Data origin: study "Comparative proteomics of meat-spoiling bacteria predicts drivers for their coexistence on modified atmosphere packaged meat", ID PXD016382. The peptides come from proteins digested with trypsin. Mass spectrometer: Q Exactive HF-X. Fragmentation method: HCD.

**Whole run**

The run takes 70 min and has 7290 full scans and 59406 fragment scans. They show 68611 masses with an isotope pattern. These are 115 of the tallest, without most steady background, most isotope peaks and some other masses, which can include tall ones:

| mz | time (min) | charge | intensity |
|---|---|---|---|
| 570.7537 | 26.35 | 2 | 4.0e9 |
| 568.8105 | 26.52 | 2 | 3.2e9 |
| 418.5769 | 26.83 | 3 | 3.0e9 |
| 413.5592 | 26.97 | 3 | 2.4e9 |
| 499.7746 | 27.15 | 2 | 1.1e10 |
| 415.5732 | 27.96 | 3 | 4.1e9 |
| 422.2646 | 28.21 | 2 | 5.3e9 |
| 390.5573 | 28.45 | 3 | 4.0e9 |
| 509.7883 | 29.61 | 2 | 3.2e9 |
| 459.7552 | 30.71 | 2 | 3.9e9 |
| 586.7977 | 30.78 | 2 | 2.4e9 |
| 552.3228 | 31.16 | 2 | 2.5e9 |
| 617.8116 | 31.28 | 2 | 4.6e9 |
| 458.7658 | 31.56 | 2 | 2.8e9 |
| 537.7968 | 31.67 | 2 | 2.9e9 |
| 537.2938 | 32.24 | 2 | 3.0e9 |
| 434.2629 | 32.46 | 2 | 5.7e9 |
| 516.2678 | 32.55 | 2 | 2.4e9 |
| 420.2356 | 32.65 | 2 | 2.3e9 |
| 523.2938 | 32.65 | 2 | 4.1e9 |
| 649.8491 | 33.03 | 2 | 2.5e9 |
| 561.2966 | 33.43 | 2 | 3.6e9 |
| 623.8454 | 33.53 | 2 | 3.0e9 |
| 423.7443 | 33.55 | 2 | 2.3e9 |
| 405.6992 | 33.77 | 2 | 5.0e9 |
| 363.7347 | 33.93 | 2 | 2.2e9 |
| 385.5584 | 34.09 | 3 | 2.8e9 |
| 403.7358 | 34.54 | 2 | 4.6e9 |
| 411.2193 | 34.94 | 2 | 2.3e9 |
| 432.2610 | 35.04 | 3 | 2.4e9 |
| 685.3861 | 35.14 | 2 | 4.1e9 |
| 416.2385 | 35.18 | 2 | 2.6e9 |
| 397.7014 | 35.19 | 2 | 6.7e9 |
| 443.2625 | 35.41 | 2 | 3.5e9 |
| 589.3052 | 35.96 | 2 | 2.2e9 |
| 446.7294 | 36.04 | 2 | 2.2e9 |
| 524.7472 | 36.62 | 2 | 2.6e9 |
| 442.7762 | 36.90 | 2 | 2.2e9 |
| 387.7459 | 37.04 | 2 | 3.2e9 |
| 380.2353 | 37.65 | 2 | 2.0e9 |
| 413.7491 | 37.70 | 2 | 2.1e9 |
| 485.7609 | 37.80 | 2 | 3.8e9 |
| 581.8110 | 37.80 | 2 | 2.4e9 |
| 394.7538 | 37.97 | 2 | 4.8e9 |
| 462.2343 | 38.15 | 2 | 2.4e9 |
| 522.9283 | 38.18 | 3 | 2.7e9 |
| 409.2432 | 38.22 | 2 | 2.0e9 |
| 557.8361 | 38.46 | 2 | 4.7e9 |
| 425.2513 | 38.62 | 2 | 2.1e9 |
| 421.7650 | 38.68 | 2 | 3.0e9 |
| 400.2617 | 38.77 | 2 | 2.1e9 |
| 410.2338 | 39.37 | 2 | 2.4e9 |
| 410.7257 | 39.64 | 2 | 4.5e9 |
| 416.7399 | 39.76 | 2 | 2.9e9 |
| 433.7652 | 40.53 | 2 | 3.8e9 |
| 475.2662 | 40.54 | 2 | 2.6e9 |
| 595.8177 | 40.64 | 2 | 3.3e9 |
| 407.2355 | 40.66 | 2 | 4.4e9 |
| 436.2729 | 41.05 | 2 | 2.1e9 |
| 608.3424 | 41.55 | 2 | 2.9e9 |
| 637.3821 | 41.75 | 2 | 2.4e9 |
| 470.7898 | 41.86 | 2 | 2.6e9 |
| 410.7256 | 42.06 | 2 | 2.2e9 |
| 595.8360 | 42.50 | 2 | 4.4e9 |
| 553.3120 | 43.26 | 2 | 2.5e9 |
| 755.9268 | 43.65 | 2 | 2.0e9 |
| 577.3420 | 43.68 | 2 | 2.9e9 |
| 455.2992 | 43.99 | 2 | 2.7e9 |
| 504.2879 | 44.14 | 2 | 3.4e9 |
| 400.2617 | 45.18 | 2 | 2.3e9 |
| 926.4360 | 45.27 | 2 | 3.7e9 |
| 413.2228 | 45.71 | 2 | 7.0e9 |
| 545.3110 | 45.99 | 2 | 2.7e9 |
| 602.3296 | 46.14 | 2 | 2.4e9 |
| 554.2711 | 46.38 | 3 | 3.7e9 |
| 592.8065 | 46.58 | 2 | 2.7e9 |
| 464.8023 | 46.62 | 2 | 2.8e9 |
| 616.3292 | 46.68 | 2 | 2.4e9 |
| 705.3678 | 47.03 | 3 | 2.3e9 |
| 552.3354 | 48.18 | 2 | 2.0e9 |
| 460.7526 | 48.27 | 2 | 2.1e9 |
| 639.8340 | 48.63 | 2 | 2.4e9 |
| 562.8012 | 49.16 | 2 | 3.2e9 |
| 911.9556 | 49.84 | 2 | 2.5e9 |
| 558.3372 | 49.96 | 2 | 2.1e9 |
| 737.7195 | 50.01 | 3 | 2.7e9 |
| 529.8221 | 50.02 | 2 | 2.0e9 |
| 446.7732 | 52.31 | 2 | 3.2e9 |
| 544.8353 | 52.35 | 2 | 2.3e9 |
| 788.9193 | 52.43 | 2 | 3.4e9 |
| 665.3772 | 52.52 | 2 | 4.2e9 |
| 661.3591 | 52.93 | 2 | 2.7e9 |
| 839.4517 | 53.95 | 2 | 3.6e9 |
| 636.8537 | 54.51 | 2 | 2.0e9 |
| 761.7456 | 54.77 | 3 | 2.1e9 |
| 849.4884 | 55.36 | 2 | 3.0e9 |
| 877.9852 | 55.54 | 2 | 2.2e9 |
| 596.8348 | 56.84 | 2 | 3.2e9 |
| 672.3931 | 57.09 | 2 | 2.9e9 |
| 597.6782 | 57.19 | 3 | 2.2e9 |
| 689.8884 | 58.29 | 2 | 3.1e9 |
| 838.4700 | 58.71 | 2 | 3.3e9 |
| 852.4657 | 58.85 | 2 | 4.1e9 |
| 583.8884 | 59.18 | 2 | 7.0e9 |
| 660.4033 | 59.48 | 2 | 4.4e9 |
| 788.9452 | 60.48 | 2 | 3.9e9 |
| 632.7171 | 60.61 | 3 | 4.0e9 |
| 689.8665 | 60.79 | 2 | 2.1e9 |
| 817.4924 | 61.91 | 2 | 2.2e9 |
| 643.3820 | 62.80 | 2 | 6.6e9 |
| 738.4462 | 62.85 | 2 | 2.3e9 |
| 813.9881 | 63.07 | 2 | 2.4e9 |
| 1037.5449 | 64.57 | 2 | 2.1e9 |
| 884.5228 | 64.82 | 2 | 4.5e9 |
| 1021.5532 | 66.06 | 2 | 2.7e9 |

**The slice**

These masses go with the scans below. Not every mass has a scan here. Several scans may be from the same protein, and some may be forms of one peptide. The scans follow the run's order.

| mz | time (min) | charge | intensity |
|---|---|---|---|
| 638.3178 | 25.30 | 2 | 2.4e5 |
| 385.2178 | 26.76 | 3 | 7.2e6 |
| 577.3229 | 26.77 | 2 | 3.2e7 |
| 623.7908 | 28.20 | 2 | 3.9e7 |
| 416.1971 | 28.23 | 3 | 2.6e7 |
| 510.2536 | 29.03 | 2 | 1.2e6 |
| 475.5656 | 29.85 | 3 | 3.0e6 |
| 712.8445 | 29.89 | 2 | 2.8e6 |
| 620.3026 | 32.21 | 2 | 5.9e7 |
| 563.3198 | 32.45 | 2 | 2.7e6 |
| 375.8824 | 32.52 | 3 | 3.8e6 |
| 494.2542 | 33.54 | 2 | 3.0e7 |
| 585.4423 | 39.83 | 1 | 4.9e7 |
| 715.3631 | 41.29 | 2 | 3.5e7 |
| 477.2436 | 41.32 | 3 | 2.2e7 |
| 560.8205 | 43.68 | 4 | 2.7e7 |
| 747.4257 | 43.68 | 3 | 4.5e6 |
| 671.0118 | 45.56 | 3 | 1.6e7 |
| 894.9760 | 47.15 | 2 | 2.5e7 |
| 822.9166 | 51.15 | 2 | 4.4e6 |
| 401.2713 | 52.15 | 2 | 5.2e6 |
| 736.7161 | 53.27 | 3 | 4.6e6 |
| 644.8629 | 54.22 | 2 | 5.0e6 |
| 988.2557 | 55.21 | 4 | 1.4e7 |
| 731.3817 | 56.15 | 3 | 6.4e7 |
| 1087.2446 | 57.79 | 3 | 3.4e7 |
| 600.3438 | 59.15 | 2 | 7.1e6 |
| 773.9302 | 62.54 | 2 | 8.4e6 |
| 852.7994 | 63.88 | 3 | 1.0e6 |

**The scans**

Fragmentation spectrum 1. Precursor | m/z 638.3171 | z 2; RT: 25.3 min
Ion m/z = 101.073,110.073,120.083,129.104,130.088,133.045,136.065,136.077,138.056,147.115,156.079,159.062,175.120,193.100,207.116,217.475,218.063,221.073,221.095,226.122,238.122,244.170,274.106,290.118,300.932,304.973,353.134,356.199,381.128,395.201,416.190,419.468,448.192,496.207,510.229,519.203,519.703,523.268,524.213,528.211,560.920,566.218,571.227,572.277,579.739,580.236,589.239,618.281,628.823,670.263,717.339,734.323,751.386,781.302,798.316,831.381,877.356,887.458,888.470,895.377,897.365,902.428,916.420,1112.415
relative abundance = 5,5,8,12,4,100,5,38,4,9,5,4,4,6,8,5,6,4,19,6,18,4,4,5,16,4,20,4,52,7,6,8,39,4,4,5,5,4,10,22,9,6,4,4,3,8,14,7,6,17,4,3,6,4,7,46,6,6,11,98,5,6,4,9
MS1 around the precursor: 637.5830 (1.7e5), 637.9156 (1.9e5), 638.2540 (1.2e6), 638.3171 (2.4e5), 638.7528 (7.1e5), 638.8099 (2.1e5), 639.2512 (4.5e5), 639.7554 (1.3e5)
Peptide call: unknown

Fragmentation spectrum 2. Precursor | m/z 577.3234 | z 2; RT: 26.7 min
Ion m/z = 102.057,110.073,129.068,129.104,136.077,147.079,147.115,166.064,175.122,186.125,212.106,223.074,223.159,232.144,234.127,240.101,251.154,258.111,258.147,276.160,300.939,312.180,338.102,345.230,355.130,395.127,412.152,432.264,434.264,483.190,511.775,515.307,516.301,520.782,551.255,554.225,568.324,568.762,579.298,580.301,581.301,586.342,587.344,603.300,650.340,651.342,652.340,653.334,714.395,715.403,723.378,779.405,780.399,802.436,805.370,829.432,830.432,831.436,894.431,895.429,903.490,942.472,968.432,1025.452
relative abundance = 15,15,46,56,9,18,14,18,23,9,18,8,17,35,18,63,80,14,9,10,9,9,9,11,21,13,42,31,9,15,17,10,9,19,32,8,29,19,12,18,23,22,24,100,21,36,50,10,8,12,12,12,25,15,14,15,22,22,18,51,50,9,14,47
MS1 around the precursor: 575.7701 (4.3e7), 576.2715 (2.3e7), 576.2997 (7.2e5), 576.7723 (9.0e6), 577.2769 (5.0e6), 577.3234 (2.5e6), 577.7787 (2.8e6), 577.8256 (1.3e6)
Peptide call: LHTTSGPAIEK
Match probability: 99%
Identified fragments:
ion	m/z
y1	147.115
y2	276.160
y8	802.436
y9	903.490
y10 2+	520.782
b2	251.154
y1-H2O	129.104
y2-H2O	258.147
y10-H2O 2+	511.775
b6-H2O	579.298
a2	223.159
precursor-H2O 2+	568.324
immonium E	102.057
immonium H	110.073
Probable co-eluting peptide: KGYSDPEMAR (2+, m/z 577.28): y1 175.122, b2 186.125, b5 551.255, y5 603.300, y8 968.432, y9 1025.452

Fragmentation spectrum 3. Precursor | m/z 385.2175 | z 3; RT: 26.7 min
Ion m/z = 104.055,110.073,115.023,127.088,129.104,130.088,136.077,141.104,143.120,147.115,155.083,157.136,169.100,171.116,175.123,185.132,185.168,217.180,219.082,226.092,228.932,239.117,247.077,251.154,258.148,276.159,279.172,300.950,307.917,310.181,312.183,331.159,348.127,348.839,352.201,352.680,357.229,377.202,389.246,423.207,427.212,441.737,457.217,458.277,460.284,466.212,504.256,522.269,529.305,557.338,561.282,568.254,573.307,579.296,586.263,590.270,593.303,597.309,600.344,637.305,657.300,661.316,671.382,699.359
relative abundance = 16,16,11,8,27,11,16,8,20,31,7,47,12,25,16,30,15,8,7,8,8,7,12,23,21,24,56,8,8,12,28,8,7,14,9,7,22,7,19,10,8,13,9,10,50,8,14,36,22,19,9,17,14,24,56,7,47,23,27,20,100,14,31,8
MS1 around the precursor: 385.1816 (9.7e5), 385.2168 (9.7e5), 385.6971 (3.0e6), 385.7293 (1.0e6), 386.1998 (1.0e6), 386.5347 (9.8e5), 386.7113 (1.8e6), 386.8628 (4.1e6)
The same neutral mass as scan 2, in a different charge state and at about the same time. Recurring here: that scan's b2, y1 and y2.
Peptide call: LHTTSGPAIEK
Match probability: 99%
Identified fragments:
ion	m/z
y1	147.115
y2	276.159
y3	389.246
y4	460.284
y5	557.338
y5 2+	279.172
b2	251.154
b3	352.201
b6	597.309
y1-H2O	129.104
y1-NH3	130.088
y2-H2O	258.148
b5-H2O	522.269
b6-H2O	579.296
immonium H	110.073

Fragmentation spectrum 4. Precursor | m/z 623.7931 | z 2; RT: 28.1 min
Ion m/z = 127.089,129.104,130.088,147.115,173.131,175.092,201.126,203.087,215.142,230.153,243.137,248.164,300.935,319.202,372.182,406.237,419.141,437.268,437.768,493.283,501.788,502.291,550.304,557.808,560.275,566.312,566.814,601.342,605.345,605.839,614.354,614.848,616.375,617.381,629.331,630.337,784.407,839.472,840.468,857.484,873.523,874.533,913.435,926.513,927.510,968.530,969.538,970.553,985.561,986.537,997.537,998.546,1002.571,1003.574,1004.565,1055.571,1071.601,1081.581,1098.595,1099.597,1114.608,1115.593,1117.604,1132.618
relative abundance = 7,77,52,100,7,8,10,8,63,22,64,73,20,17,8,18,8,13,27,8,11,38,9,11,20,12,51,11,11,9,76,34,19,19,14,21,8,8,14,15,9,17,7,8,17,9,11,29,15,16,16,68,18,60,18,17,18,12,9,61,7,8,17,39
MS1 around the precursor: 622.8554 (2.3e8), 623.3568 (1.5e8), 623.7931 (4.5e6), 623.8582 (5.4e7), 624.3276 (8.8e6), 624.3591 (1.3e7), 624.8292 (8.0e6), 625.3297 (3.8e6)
Peptide call: AMMEAVDHNTK
Match probability: 98%
Identified fragments:
ion	m/z
y1	147.115
y2	248.164
y7	784.407
b2	203.087
y1-H2O	129.104
y1-NH3	130.088
y2-H2O	230.153
a2	175.092
Probable co-eluting peptide: IEETRPLSATK (2+, m/z 622.86): b2 243.137, y3 319.202, b3 372.182, y4 406.237, y6 616.375, b5 629.331, b7 839.472, y8 873.523, b8 926.513, y9 1002.571, b10 1098.595

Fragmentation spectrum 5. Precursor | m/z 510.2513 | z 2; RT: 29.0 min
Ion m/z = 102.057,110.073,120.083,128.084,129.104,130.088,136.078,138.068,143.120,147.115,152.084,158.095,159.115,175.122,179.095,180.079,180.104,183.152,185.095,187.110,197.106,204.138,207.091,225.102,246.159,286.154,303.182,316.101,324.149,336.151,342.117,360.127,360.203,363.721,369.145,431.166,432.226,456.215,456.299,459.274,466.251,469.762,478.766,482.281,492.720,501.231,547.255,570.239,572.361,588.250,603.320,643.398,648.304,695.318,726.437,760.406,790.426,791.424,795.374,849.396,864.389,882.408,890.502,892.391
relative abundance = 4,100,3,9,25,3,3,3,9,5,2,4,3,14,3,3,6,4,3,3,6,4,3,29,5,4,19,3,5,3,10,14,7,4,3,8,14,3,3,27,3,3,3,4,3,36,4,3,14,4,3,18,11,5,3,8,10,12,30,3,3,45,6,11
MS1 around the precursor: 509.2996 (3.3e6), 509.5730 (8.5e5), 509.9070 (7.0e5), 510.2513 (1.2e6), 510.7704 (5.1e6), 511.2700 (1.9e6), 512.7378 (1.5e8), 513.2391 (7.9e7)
Peptide call: HSNLM[+15.9949]VM[+15.9949]R
Match probability: 70%
Identified fragments:
ion	m/z
y1	175.122
y6	795.374
y7	882.408
b2	225.102
y1-NH3	158.095
y7-H2O	864.389
b2-H2O	207.091
a2	197.106
precursor-H2O 2+	501.231
immonium H	110.073

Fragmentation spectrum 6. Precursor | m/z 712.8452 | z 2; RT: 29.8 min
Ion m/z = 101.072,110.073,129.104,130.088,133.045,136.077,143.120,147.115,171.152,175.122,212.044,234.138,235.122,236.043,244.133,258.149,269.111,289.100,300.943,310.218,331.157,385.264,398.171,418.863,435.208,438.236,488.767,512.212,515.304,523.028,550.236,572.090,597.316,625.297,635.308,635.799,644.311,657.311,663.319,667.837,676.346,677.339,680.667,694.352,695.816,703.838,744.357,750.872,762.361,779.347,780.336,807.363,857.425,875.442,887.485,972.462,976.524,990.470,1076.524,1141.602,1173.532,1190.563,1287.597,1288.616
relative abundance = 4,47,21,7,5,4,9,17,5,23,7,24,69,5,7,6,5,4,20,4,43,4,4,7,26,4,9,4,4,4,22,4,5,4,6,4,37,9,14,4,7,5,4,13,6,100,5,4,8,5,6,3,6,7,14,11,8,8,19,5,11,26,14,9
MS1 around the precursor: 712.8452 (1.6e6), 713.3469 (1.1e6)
Peptide call: HPNGENIIDC[+57.0215]QK
Match probability: 99%
Identified fragments:
ion	m/z
y1	147.115
y3	435.208
y4	550.236
y5	663.319
y9	1076.524
y10	1190.563
y11	1287.597
y11 2+	644.311
b2	235.122
b7	762.361
b8	875.442
b9	990.470
y1-H2O	129.104
y1-NH3	130.088
y2-NH3	258.149
y10-NH3	1173.532
y11-H2O 2+	635.308
y11-NH3 2+	635.799
b3-H2O	331.157
b7-H2O	744.357
b8-H2O	857.425
b9-H2O	972.462
precursor-H2O 2+	703.838
internal C[+57.0215]Q	289.100
internal PNGE	398.171
internal PNGENI	625.297
immonium Q	101.072
immonium H	110.073
immonium C(cam)	133.045

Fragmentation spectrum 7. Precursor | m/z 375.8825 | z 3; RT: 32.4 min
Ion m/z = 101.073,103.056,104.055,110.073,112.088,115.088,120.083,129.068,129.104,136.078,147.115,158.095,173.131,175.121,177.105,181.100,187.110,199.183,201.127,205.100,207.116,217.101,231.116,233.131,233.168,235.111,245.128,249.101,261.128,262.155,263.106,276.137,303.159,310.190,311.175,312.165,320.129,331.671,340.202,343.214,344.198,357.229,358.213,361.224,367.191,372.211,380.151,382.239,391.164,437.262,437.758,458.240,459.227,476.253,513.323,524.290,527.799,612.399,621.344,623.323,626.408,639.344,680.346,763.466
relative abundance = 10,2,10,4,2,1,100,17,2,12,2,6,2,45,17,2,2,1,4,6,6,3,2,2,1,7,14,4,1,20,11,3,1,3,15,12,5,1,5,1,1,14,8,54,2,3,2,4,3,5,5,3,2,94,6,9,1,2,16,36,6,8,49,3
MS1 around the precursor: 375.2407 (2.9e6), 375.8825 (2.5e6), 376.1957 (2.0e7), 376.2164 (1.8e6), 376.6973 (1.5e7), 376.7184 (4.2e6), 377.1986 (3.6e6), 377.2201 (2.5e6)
Peptide call: AYQHLGRPLA
Match probability: 90%
Identified fragments:
ion	m/z
y5	513.323
y6	626.408
y7	763.466
y7 2+	382.239
y9 2+	527.799
b2	235.111
y8-NH3 2+	437.758
b2-H2O	217.101
a2	207.116
immonium Q	101.073
immonium H	110.073
immonium R-NH3	112.088
immonium Y	136.078
Probable co-eluting peptide: AGFDVSR (2+, m/z 376.20): b2 129.068, y1 175.121, y2 262.155, b3 276.137, y3 361.224, b4 391.164, y4 476.253, y5 623.323, y6 680.346

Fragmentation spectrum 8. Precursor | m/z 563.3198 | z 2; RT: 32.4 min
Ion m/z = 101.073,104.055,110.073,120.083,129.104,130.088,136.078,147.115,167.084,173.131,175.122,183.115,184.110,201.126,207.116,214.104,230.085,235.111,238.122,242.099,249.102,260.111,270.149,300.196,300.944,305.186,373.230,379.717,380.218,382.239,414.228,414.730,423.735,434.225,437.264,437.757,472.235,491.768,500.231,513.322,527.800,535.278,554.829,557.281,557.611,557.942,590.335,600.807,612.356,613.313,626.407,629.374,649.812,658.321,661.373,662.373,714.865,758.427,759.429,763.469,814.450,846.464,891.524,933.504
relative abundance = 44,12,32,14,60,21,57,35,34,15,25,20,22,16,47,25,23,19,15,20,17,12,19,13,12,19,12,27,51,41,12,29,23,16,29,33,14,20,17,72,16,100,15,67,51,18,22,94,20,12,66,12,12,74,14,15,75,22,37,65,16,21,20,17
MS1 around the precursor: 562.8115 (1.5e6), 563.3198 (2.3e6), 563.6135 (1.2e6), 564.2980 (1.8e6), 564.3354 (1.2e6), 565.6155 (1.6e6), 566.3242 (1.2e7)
Same neutral mass as scan 7, at another charge and at about the same time. Shared peaks include scan 7's b2, y5, y6, y7, y7 2+ and y9 2+.
Peptide call: AYQHLGRPLA
Match probability: 99%
Identified fragments:
ion	m/z
y3	300.196
y5	513.322
y6	626.407
y7	763.469
y7 2+	382.239
y8	891.524
y9 2+	527.800
b2	235.111
b4	500.231
b5	613.313
y8-NH3 2+	437.757
a2	207.116
a4	472.235
immonium Q	101.073
immonium H	110.073
immonium Y	136.078

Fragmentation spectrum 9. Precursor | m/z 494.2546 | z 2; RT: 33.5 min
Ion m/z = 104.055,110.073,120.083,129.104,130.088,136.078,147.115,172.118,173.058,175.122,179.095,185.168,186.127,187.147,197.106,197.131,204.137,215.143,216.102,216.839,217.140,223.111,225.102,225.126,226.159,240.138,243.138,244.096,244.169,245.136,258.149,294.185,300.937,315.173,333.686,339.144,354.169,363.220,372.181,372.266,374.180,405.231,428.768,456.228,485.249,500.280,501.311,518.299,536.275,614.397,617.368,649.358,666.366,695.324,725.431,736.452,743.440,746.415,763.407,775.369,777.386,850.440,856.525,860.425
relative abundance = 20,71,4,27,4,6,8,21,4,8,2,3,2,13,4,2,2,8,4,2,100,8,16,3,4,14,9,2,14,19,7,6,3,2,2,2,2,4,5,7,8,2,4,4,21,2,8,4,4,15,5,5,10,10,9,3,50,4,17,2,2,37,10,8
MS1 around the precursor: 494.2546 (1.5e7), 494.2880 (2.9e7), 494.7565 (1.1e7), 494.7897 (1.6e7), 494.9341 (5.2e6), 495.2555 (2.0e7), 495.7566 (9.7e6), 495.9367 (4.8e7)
Peptide call: HSNLMVMR
Match probability: 99%
Identified fragments:
ion	m/z
y1	175.122
y3	405.231
y4	536.275
y5	649.358
y6	763.407
y7	850.440
b2	225.102
b3	339.144
a2	197.106
precursor-H2O 2+	485.249
internal SNL	315.173
immonium M	104.055
immonium H	110.073

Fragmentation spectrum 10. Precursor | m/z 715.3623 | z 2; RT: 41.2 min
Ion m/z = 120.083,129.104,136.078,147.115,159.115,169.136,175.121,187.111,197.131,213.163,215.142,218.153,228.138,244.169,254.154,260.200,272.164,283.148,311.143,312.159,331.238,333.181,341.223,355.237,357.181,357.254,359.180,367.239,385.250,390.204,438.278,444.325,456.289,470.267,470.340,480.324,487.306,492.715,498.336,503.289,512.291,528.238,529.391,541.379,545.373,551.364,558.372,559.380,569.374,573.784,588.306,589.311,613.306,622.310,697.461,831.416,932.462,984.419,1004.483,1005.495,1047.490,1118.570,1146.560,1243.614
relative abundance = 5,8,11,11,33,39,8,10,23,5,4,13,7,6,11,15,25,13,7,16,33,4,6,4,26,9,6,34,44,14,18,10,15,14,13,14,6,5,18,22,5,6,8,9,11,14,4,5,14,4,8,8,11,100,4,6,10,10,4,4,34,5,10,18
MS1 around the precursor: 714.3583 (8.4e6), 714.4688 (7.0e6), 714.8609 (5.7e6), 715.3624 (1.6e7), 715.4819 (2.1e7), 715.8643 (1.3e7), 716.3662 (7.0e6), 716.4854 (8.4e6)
Peptide call: SVPVDTDGFHDLK
Match probability: 99%
Identified fragments:
ion	m/z
y1	147.115
y2	260.200
y4	512.291
y7	831.416
y8	932.462
y9	1047.490
y10	1146.560
y10 2+	573.784
y11	1243.614
y11 2+	622.310
b2	187.111
y1-H2O	129.104
y11-H2O 2+	613.306
a2	159.115
internal PVD	312.159
internal PVDTD	528.238
immonium F	120.083

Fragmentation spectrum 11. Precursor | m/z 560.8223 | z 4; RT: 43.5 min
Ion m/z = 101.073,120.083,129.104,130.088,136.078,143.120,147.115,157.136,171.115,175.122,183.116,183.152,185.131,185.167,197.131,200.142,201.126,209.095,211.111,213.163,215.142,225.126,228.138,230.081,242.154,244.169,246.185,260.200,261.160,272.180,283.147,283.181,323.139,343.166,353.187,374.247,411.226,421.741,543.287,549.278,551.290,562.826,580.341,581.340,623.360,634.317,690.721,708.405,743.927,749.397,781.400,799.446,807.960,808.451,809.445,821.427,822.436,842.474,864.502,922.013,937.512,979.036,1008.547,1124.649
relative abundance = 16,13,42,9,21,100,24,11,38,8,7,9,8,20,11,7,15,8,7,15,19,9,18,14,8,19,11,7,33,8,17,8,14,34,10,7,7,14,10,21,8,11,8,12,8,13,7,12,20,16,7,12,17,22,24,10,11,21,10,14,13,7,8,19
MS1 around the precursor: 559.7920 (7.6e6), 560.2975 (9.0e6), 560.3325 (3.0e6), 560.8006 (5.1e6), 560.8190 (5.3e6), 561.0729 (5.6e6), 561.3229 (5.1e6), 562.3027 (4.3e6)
Peptide call: AVLNDLQAYKPGKPIEEVQK
Match probability: 98%
Identified fragments:
ion	m/z
y1	147.115
y3	374.247
y7	842.474
y7 2+	421.741
y10	1124.649
y10 2+	562.826
y12 2+	708.405
y13 2+	743.927
y14 2+	807.960
y15 2+	864.502
y16 2+	922.013
y17 2+	979.036
y18 3+	690.721
b2	171.115
y1-H2O	129.104
y1-NH3	130.088
y14-NH3 2+	799.446
a2	143.120
internal KPG	283.181
internal LND	343.166
immonium Q	101.073
immonium Y	136.078

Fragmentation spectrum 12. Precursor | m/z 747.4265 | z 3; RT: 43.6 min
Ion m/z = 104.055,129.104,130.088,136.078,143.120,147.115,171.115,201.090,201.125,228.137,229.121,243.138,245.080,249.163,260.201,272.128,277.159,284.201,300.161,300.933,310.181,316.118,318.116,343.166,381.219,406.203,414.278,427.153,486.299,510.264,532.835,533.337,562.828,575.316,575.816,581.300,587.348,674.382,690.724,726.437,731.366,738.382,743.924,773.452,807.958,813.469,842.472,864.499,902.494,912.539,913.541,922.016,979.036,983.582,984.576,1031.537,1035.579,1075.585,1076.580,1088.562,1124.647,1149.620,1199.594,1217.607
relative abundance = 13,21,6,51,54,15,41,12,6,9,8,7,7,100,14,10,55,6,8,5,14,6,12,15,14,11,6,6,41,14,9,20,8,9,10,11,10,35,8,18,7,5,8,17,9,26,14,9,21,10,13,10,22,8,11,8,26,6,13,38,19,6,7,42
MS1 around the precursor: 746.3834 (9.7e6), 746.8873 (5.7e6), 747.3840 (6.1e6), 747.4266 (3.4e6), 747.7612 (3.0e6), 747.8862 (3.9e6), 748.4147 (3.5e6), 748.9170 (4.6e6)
The same neutral mass as scan 11, at another charge and at about the same time. Recurring here: that scan's y10, y10 2+, y13 2+, y14 2+, y15 2+, y16 2+, y17 2+ and y18 3+.
Peptide call: AVLNDLQAYKPGKPIEEVQK
Match probability: 90%
Identified fragments:
ion	m/z
y1	147.115
y7	842.472
y10	1124.647
y10 2+	562.828
y13 2+	743.924
y14 2+	807.958
y15 2+	864.499
y16 2+	922.016
y17 2+	979.036
y18 2+	1035.579
y18 3+	690.724
b2	171.115
b3	284.201
y1-H2O	129.104
y1-NH3	130.088
b4-NH3	381.219
a2	143.120
internal LND	343.166
immonium Y	136.078
Probable co-eluting peptide: YLEGEEVSTPELK (2+, m/z 747.38): y2 260.201, b2 277.159, b3 406.203, y4 486.299, y5 587.348, y6 674.382, y7 773.452, y8 902.494, y9 1031.537, y10 1088.562, y11 1217.607

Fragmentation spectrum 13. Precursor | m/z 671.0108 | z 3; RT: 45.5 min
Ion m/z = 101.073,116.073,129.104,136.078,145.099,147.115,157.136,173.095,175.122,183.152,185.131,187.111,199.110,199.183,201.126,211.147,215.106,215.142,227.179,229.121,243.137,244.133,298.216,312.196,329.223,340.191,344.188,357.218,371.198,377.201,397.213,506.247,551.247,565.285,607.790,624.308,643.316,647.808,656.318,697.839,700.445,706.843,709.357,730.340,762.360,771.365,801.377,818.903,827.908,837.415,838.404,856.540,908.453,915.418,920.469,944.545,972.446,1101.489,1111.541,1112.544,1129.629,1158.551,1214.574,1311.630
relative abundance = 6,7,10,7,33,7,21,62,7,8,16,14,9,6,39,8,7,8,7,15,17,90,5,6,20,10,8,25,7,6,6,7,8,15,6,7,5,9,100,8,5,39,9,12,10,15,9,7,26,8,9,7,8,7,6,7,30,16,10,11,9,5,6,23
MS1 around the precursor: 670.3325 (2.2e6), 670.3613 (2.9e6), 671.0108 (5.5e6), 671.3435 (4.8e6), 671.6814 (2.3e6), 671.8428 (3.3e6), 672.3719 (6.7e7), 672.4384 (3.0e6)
Peptide call: TAAILETPLEGNASHEMAR
Match probability: 99%
Identified fragments:
ion	m/z
y1	175.122
y3	377.201
y4	506.247
y6	730.340
y7	801.377
y8	915.418
y9	972.446
y10	1101.489
y10 2+	551.247
y11	1214.574
y11 2+	607.790
y12	1311.630
y12 2+	656.318
y13 2+	706.843
y14 2+	771.365
y15 2+	827.908
b2	173.095
b3	244.133
b4	357.218
y12-NH3 2+	647.808
y13-H2O 2+	697.839
y14-H2O 2+	762.360
y15-H2O 2+	818.903
a2	145.099
a4	329.223
internal PL-CO	183.152
internal TP	199.110
internal IL-CO	199.183
internal PL	211.147
internal LE-CO	215.142
internal IL	227.179
internal LE	243.137
internal AIL	298.216
internal TPL	312.196
internal PLE	340.191
internal LET	344.188
internal PLEG	397.213
Probable co-eluting peptide: IASYAQGFAQMR (2+, m/z 671.84): b2 185.131, y6 709.357, y7 837.415, y8 908.453, y10 1158.551

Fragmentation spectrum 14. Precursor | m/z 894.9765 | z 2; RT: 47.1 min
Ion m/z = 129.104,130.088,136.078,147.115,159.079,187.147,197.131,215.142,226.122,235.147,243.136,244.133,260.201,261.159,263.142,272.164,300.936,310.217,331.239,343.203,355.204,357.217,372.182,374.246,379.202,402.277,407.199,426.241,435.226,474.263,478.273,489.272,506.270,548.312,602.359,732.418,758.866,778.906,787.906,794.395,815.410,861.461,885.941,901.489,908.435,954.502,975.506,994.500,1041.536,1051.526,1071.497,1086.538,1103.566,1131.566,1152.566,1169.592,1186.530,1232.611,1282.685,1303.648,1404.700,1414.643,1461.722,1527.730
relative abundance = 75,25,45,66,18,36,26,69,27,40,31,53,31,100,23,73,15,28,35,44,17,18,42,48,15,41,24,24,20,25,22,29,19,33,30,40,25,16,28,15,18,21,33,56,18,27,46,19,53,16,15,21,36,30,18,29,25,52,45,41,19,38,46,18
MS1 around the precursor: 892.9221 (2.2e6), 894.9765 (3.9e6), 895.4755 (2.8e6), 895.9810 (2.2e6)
Peptide call: ITIGTAEQNEGC[+57.0215]IAALK
Match probability: 99%
Identified fragments:
ion	m/z
y1	147.115
y2	260.201
y3	331.239
y4	402.277
y7	732.418
y8	861.461
y9	975.506
y10	1103.566
y11	1232.611
y12	1303.648
y13	1404.700
y14	1461.722
y15 2+	787.906
b2	215.142
y1-H2O	129.104
y1-NH3	130.088
y10-NH3	1086.538
y15-H2O 2+	778.906
b2-H2O	197.131
b3-H2O	310.217
a2	187.147
internal TIG	272.164
internal IGTA	343.203

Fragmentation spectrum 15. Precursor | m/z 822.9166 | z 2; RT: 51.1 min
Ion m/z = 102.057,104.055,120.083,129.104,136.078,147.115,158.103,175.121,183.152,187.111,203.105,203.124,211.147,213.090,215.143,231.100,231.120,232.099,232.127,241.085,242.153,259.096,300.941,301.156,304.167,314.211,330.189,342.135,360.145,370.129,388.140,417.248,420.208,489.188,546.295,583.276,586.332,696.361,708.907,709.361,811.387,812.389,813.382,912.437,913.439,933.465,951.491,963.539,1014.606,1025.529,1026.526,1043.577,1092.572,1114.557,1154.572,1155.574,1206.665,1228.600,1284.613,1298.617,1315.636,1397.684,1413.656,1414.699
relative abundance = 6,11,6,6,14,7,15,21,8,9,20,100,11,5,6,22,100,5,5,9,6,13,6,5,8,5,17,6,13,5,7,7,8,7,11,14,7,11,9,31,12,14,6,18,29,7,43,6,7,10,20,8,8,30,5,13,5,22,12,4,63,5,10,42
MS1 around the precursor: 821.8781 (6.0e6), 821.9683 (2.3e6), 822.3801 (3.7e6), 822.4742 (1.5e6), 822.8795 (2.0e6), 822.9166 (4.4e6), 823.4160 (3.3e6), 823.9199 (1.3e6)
Peptide call: MVVSNYEIYEIER
Match probability: 99%
Identified fragments:
ion	m/z
y1	175.121
y2	304.167
y3	417.248
y4	546.295
y5	709.361
y7	951.491
y8	1114.557
y9	1228.600
y10	1315.636
y11	1414.699
b2	231.120
b3	330.189
y10-NH3	1298.617
y11-NH3	1397.684
a2	203.124
internal VS	187.111
internal VSN	301.156
immonium E	102.057
immonium M	104.055
immonium Y	136.078

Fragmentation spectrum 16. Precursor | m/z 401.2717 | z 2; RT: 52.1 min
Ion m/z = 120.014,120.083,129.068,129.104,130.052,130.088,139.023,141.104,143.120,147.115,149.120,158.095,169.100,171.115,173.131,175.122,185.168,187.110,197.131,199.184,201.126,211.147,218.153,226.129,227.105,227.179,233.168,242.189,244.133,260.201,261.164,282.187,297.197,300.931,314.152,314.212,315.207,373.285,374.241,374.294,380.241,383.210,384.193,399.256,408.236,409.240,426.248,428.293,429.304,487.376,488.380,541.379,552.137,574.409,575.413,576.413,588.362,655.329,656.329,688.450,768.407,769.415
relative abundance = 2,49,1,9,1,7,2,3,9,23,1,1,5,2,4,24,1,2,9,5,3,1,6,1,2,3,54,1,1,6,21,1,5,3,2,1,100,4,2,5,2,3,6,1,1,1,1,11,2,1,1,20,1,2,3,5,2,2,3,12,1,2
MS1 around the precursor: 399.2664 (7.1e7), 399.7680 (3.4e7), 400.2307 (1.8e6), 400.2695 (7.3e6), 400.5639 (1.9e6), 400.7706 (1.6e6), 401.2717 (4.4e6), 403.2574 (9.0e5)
Peptide call: LFLIPAK
Match probability: 98%
Identified fragments:
ion	m/z
y1	147.115
y2	218.153
y3	315.207
y4	428.293
y5	541.379
y6	688.450
b2	261.164
y1-H2O	129.104
y1-NH3	130.088
y2-NH3	201.126
y3-H2O	297.197
a2	233.168
internal PA-CO	141.104
internal PA	169.100
internal LI-CO	199.184
internal IP	211.147
internal LI	227.179
internal IPA	282.187
immonium F	120.083

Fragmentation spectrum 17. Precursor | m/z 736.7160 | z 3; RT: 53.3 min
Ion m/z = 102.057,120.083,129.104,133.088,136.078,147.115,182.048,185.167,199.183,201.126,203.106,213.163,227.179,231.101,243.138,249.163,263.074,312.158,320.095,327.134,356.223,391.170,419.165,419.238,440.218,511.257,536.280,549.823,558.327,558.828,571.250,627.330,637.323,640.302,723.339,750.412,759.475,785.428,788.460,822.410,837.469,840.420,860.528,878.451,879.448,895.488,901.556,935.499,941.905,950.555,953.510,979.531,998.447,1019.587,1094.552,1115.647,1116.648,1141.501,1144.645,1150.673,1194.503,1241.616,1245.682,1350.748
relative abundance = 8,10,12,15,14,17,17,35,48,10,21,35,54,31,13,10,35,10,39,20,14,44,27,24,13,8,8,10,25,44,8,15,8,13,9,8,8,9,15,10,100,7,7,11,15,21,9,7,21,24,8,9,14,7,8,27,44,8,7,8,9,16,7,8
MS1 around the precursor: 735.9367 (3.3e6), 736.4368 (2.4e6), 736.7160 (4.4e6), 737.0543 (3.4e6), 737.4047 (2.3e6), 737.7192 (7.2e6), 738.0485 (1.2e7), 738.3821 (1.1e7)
Peptide call: DM[+15.9949]GVPNDIAETVIPLGANTHK
Match probability: 90%
Identified fragments:
ion	m/z
y1	147.115
y6	627.330
y8	837.469
y8 2+	419.238
y9	950.555
y11	1150.673
y13	1350.748
y17 2+	895.488
b2	263.074
b3	320.095
b4	419.165
y1-H2O	129.104
b11-H2O	1141.501
a4	391.170
internal PND	327.134
internal PNDI	440.218
internal PNDIA	511.257
internal PNDIAE	640.302
immonium E	102.057

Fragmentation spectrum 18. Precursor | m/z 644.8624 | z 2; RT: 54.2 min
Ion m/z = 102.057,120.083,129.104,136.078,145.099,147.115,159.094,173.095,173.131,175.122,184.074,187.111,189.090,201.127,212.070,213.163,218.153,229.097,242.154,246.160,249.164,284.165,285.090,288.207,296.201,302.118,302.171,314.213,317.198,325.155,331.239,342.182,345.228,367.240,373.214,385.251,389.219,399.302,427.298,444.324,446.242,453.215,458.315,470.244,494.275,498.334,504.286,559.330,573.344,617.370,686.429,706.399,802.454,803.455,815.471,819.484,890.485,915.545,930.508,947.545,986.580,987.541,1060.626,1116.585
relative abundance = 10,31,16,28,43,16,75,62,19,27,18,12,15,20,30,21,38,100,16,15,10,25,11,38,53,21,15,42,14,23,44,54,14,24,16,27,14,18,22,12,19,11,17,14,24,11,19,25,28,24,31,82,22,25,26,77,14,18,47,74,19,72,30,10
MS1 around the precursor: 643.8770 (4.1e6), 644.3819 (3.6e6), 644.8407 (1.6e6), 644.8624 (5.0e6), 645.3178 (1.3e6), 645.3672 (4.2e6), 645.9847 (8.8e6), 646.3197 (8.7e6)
Peptide call: NNLQIFIEAAR
Match probability: 99%
Identified fragments:
ion	m/z
y1	175.122
y2	246.160
y3	317.198
y4	446.242
y5	559.330
y6	706.399
y7	819.484
y8	947.545
y9	1060.626
b2	229.097
b3	342.182
b4	470.244
y7-NH3	802.454
b2-NH3	212.070
b3-NH3	325.155
b4-NH3	453.215
immonium E	102.057
immonium F	120.083
Probable co-eluting peptide: TAEPSWLTDLR (2+, m/z 644.84): b2 173.095, y2 288.207, y4 504.286, y5 617.370, y6 803.455, y7 890.485, y8 987.541, y9 1116.585

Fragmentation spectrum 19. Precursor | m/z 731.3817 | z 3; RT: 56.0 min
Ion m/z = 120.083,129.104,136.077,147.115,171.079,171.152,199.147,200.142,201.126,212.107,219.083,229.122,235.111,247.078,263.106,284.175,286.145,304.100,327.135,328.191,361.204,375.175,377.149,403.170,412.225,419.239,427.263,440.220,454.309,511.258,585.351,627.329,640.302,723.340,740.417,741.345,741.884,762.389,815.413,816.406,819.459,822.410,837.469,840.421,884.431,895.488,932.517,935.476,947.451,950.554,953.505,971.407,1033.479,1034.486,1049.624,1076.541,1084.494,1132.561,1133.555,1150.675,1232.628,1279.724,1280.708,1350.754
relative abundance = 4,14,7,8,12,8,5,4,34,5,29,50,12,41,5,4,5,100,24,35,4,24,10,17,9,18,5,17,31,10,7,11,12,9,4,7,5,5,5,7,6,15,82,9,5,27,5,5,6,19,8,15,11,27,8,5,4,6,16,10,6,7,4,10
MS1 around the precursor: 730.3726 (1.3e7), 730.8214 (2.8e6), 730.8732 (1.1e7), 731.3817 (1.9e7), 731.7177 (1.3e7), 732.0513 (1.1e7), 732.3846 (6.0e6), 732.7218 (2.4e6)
Compared with scan 17, this peptide measures about 16.00 Da lighter. The peaks in common include scan 17's y1, y6, y8, y8 2+, y9, y11, y13 and y17 2+. Shifted by that mass: scan 17's b2 to 247.078, b3 to 304.100, b4 to 403.170.
Peptide call: DMGVPNDIAETVIPLGANTHK
Match probability: 99%
Identified fragments:
ion	m/z
y1	147.115
y2	284.175
y6	627.329
y7	740.417
y8	837.469
y8 2+	419.239
y9	950.554
y10	1049.624
y11	1150.675
y12	1279.724
y13	1350.754
y17 2+	895.488
b2	247.078
b3	304.100
b4	403.170
y1-H2O	129.104
y8-H2O	819.459
a2	219.083
a4	375.175
internal TV	201.126
internal PN	212.107
internal PND	327.135
internal PNDI	440.220
internal PNDIA	511.258
internal PNDIAE	640.302
Probable co-eluting peptide: DIVVSMDDMPPLK (2+, m/z 730.37): b2 229.122, b3 328.191, b4 427.263, y4 454.309, y5 585.351, y7 815.413, y9 1033.479

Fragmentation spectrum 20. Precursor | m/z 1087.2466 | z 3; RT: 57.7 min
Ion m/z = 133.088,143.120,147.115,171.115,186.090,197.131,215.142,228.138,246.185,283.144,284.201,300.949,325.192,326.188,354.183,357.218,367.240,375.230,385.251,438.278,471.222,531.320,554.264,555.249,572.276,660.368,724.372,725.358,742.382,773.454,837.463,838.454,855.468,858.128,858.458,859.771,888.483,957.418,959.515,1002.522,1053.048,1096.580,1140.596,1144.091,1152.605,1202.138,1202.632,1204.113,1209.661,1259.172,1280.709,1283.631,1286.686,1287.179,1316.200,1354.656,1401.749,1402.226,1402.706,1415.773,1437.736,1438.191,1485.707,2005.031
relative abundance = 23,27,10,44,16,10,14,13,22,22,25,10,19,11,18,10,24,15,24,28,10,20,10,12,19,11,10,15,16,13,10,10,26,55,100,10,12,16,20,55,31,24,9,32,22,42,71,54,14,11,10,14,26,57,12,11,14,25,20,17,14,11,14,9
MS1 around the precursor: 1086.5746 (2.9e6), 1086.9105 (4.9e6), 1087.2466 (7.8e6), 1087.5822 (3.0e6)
Peptide call: AVLTAGDNIVQATPTFSQYALHADIEGVEVK selected as M+2
Match probability: 50%
Lower-ranked matches: AVLTAGDNIVQ[+0.9840]ATPTFSQYALHADIEGVEVK selected as M+1 (45%)
Identified fragments for the leading candidate:
ion	m/z
y1	147.115
y2	246.185
y3	375.230
y5	531.320
y6	660.368
y7	773.454
y8	888.483
y9	959.515
y10	1096.580
y11	1209.661
y12	1280.709
y18 2+	1002.522
y19 2+	1053.048
y21 2+	1152.605
y22 2+	1202.138
b2	171.115
b3	284.201
b4	385.251
b8	742.382
b9	855.468
y3-H2O	357.218
y21-NH3 2+	1144.091
b4-H2O	367.240
b5-H2O	438.278
b8-H2O	724.372
b8-NH3	725.358
b9-H2O	837.463
b9-NH3	838.454
a2	143.120
y22 2+ isotope	1202.632

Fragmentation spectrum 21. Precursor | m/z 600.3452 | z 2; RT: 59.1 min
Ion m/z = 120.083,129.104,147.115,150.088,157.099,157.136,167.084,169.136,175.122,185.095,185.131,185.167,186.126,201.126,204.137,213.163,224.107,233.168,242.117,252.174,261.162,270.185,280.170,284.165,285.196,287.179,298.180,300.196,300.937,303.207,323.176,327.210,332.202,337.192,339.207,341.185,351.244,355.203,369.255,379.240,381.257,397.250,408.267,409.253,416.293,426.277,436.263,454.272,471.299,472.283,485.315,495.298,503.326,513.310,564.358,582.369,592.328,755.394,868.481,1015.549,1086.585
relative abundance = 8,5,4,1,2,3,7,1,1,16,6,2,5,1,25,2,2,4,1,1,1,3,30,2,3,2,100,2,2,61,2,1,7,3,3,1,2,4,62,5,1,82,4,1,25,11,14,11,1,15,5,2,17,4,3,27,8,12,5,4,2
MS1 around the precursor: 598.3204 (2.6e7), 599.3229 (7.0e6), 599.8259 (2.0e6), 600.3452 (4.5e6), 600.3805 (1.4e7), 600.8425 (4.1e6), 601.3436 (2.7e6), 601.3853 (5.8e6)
Peptide call: IAFLYGVFNR
Match probability: 90%
Identified fragments:
ion	m/z
y1	175.122
y5	592.328
y6	755.394
y7	868.481
y8	1015.549
y9	1086.585
b2	185.131
b3	332.202
a2	157.136
immonium F	120.083

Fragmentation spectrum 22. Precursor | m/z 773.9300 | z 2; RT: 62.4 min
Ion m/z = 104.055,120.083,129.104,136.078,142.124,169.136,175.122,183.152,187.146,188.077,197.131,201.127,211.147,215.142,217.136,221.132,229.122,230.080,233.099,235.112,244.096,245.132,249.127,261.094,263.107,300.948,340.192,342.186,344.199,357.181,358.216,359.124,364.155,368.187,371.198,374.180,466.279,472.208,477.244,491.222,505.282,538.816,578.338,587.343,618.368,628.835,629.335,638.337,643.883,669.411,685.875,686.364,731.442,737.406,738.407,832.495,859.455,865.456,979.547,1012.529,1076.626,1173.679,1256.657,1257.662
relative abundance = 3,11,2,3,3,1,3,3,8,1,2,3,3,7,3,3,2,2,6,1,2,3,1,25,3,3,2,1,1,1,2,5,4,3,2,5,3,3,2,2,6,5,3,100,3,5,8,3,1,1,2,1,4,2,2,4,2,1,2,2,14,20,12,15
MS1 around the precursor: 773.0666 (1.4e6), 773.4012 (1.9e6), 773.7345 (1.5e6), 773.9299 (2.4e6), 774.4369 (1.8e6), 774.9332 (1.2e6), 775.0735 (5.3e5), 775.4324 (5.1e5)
Peptide call: MELPPFTLIGATTR
Match probability: 99%
Identified fragments:
ion	m/z
y1	175.122
y5	505.282
y6	618.368
y8	832.495
y10	1076.626
y10 2+	538.816
y11	1173.679
y11 2+	587.343
y12 2+	643.883
b2	261.094
b3	374.180
y11-H2O 2+	578.338
a2	233.099
internal LP-CO	183.152
internal LP	211.147
internal PF-CO	217.136
internal FT-CO	221.132
internal PF	245.132
internal FT	249.127
internal ELP	340.192
internal PPF	342.186
internal PPFTLI	669.411
immonium M	104.055
immonium F	120.083
Probable co-eluting peptide: ITFDLDNEIPFFQVGDKYR (3+, m/z 773.07): b2 215.142, b4 477.244, y5 638.337, y6 737.406, y8 1012.529, y10 1256.657

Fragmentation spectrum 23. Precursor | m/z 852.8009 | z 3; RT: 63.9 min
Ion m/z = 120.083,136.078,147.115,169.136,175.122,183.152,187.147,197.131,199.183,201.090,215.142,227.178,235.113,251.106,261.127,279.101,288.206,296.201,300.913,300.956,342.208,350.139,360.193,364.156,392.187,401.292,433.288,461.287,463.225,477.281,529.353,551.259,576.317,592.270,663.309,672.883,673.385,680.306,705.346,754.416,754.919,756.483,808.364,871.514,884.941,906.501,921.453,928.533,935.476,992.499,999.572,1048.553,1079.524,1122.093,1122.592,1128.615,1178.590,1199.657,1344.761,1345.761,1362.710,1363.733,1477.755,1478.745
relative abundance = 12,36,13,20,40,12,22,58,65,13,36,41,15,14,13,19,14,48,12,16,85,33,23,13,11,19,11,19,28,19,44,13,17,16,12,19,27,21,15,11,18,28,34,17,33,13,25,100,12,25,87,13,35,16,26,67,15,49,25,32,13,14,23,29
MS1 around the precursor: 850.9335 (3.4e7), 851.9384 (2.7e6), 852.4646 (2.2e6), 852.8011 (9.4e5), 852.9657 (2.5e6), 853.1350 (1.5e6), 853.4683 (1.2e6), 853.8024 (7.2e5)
Peptide call: LTVFIITPHADAVVSAIQENFDR
Match probability: 99%
Identified fragments:
ion	m/z
y1	175.122
y4	551.259
y5	680.306
y6	808.364
y7	921.453
y8	992.499
y9	1079.524
y10	1178.590
y16 2+	884.941
y17 2+	935.476
y19 2+	1048.553
y20 2+	1122.093
b2	215.142
b4	461.287
b2-H2O	197.131
b3-H2O	296.201
a2	187.147
a4	433.288
immonium F	120.083
y20 2+ isotope	1122.592
Probable co-eluting peptide: LLDYAEAGDNIGALLR (2+, m/z 852.46): b2 227.178, y2 288.206, b3 342.208, y3 401.292, y5 529.353, y7 756.483, y8 871.514, y9 928.533, y10 999.572, y11 1128.615, y12 1199.657, y13 1362.710, y14 1477.755

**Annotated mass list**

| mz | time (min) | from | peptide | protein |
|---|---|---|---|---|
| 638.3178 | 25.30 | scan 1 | not assigned | - |
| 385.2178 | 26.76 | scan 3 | LHTTSGPAIEK | ruvB |
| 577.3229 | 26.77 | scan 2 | LHTTSGPAIEK | ruvB |
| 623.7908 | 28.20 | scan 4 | AMMEAVDHNTK | hisC |
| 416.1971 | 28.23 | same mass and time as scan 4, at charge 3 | AMMEAVDHNTK | hisC |
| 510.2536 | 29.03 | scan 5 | HSNLM[+15.9949]VM[+15.9949]R (uncertain) | hisC, if the peptide is right |
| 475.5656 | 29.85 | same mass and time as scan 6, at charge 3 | HPNGENIIDC[+57.0215]QK | DUF2179 domain-containing protein (A0A2X0QMN4) |
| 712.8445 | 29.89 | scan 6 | HPNGENIIDC[+57.0215]QK | DUF2179 domain-containing protein (A0A2X0QMN4) |
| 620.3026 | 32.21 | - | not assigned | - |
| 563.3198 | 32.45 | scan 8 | AYQHLGRPLA | ruvB |
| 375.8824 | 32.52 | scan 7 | AYQHLGRPLA | ruvB |
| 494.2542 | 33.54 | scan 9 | HSNLMVMR | hisC |
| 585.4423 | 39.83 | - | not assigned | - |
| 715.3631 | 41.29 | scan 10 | SVPVDTDGFHDLK | hisC |
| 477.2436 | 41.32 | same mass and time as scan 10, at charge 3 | SVPVDTDGFHDLK | hisC |
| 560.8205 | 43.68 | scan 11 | AVLNDLQAYKPGKPIEEVQK | hisC |
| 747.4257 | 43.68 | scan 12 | AVLNDLQAYKPGKPIEEVQK | hisC |
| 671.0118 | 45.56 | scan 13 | TAAILETPLEGNASHEMAR | ruvB |
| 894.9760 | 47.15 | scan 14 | ITIGTAEQNEGC[+57.0215]IAALK | hisC |
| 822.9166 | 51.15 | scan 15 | MVVSNYEIYEIER | DUF2179 domain-containing protein (A0A2X0QMN4) |
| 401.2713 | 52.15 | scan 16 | LFLIPAK | DUF2179 domain-containing protein (A0A2X0QMN4) |
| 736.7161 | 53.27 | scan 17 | DM[+15.9949]GVPNDIAETVIPLGANTHK | Dicarboxylate/amino acid:cation symporter (A0A1D2LYH1) |
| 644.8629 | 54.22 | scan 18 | NNLQIFIEAAR | ruvB |
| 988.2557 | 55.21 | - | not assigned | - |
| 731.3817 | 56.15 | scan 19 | DMGVPNDIAETVIPLGANTHK | Dicarboxylate/amino acid:cation symporter (A0A1D2LYH1) |
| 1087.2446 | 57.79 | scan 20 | AVLTAGDNIVQATPTFSQYALHADIEGVEVK selected as M+2 (uncertain) | hisC |
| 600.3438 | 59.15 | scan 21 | IAFLYGVFNR | Dicarboxylate/amino acid:cation symporter (A0A1D2LYH1) |
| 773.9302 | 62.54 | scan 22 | MELPPFTLIGATTR | ruvB |
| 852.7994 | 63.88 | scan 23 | LTVFIITPHADAVVSAIQENFDR | DUF2179 domain-containing protein (A0A2X0QMN4) |

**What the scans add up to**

- Scans 2, 3, 7, 8, 13, 18 and 22: 5 peptides of Holliday junction branch migration complex subunit RuvB (ruvB, A0A1D2KC19). These scans cover residues 37-47, 81-91, 148-161, 194-212 and 322-331 of its 331 residues.
- Scans 4, 9, 10, 11, 12, 14 and 20: 6 peptides of Histidinol-phosphate aminotransferase (hisC, A0A1D2LKE4). These scans cover residues 5-24, 100-154, 212-219 and 338-354 of its 359 residues. Scan 5 may belong here too.
- Scans 6, 15, 16 and 23: 4 peptides of DUF2179 domain-containing protein (BTBSAS_60099, A0A2X0QMN4). These scans cover residues 32-38, 206-228, 249-261 and 307-318 of its 349 residues.
- Scans 17, 19 and 21: 2 peptides of Dicarboxylate/amino acid:cation symporter (CNY62_04585, A0A1D2LYH1). These scans cover residues 282-302 and 313-322 of its 417 residues.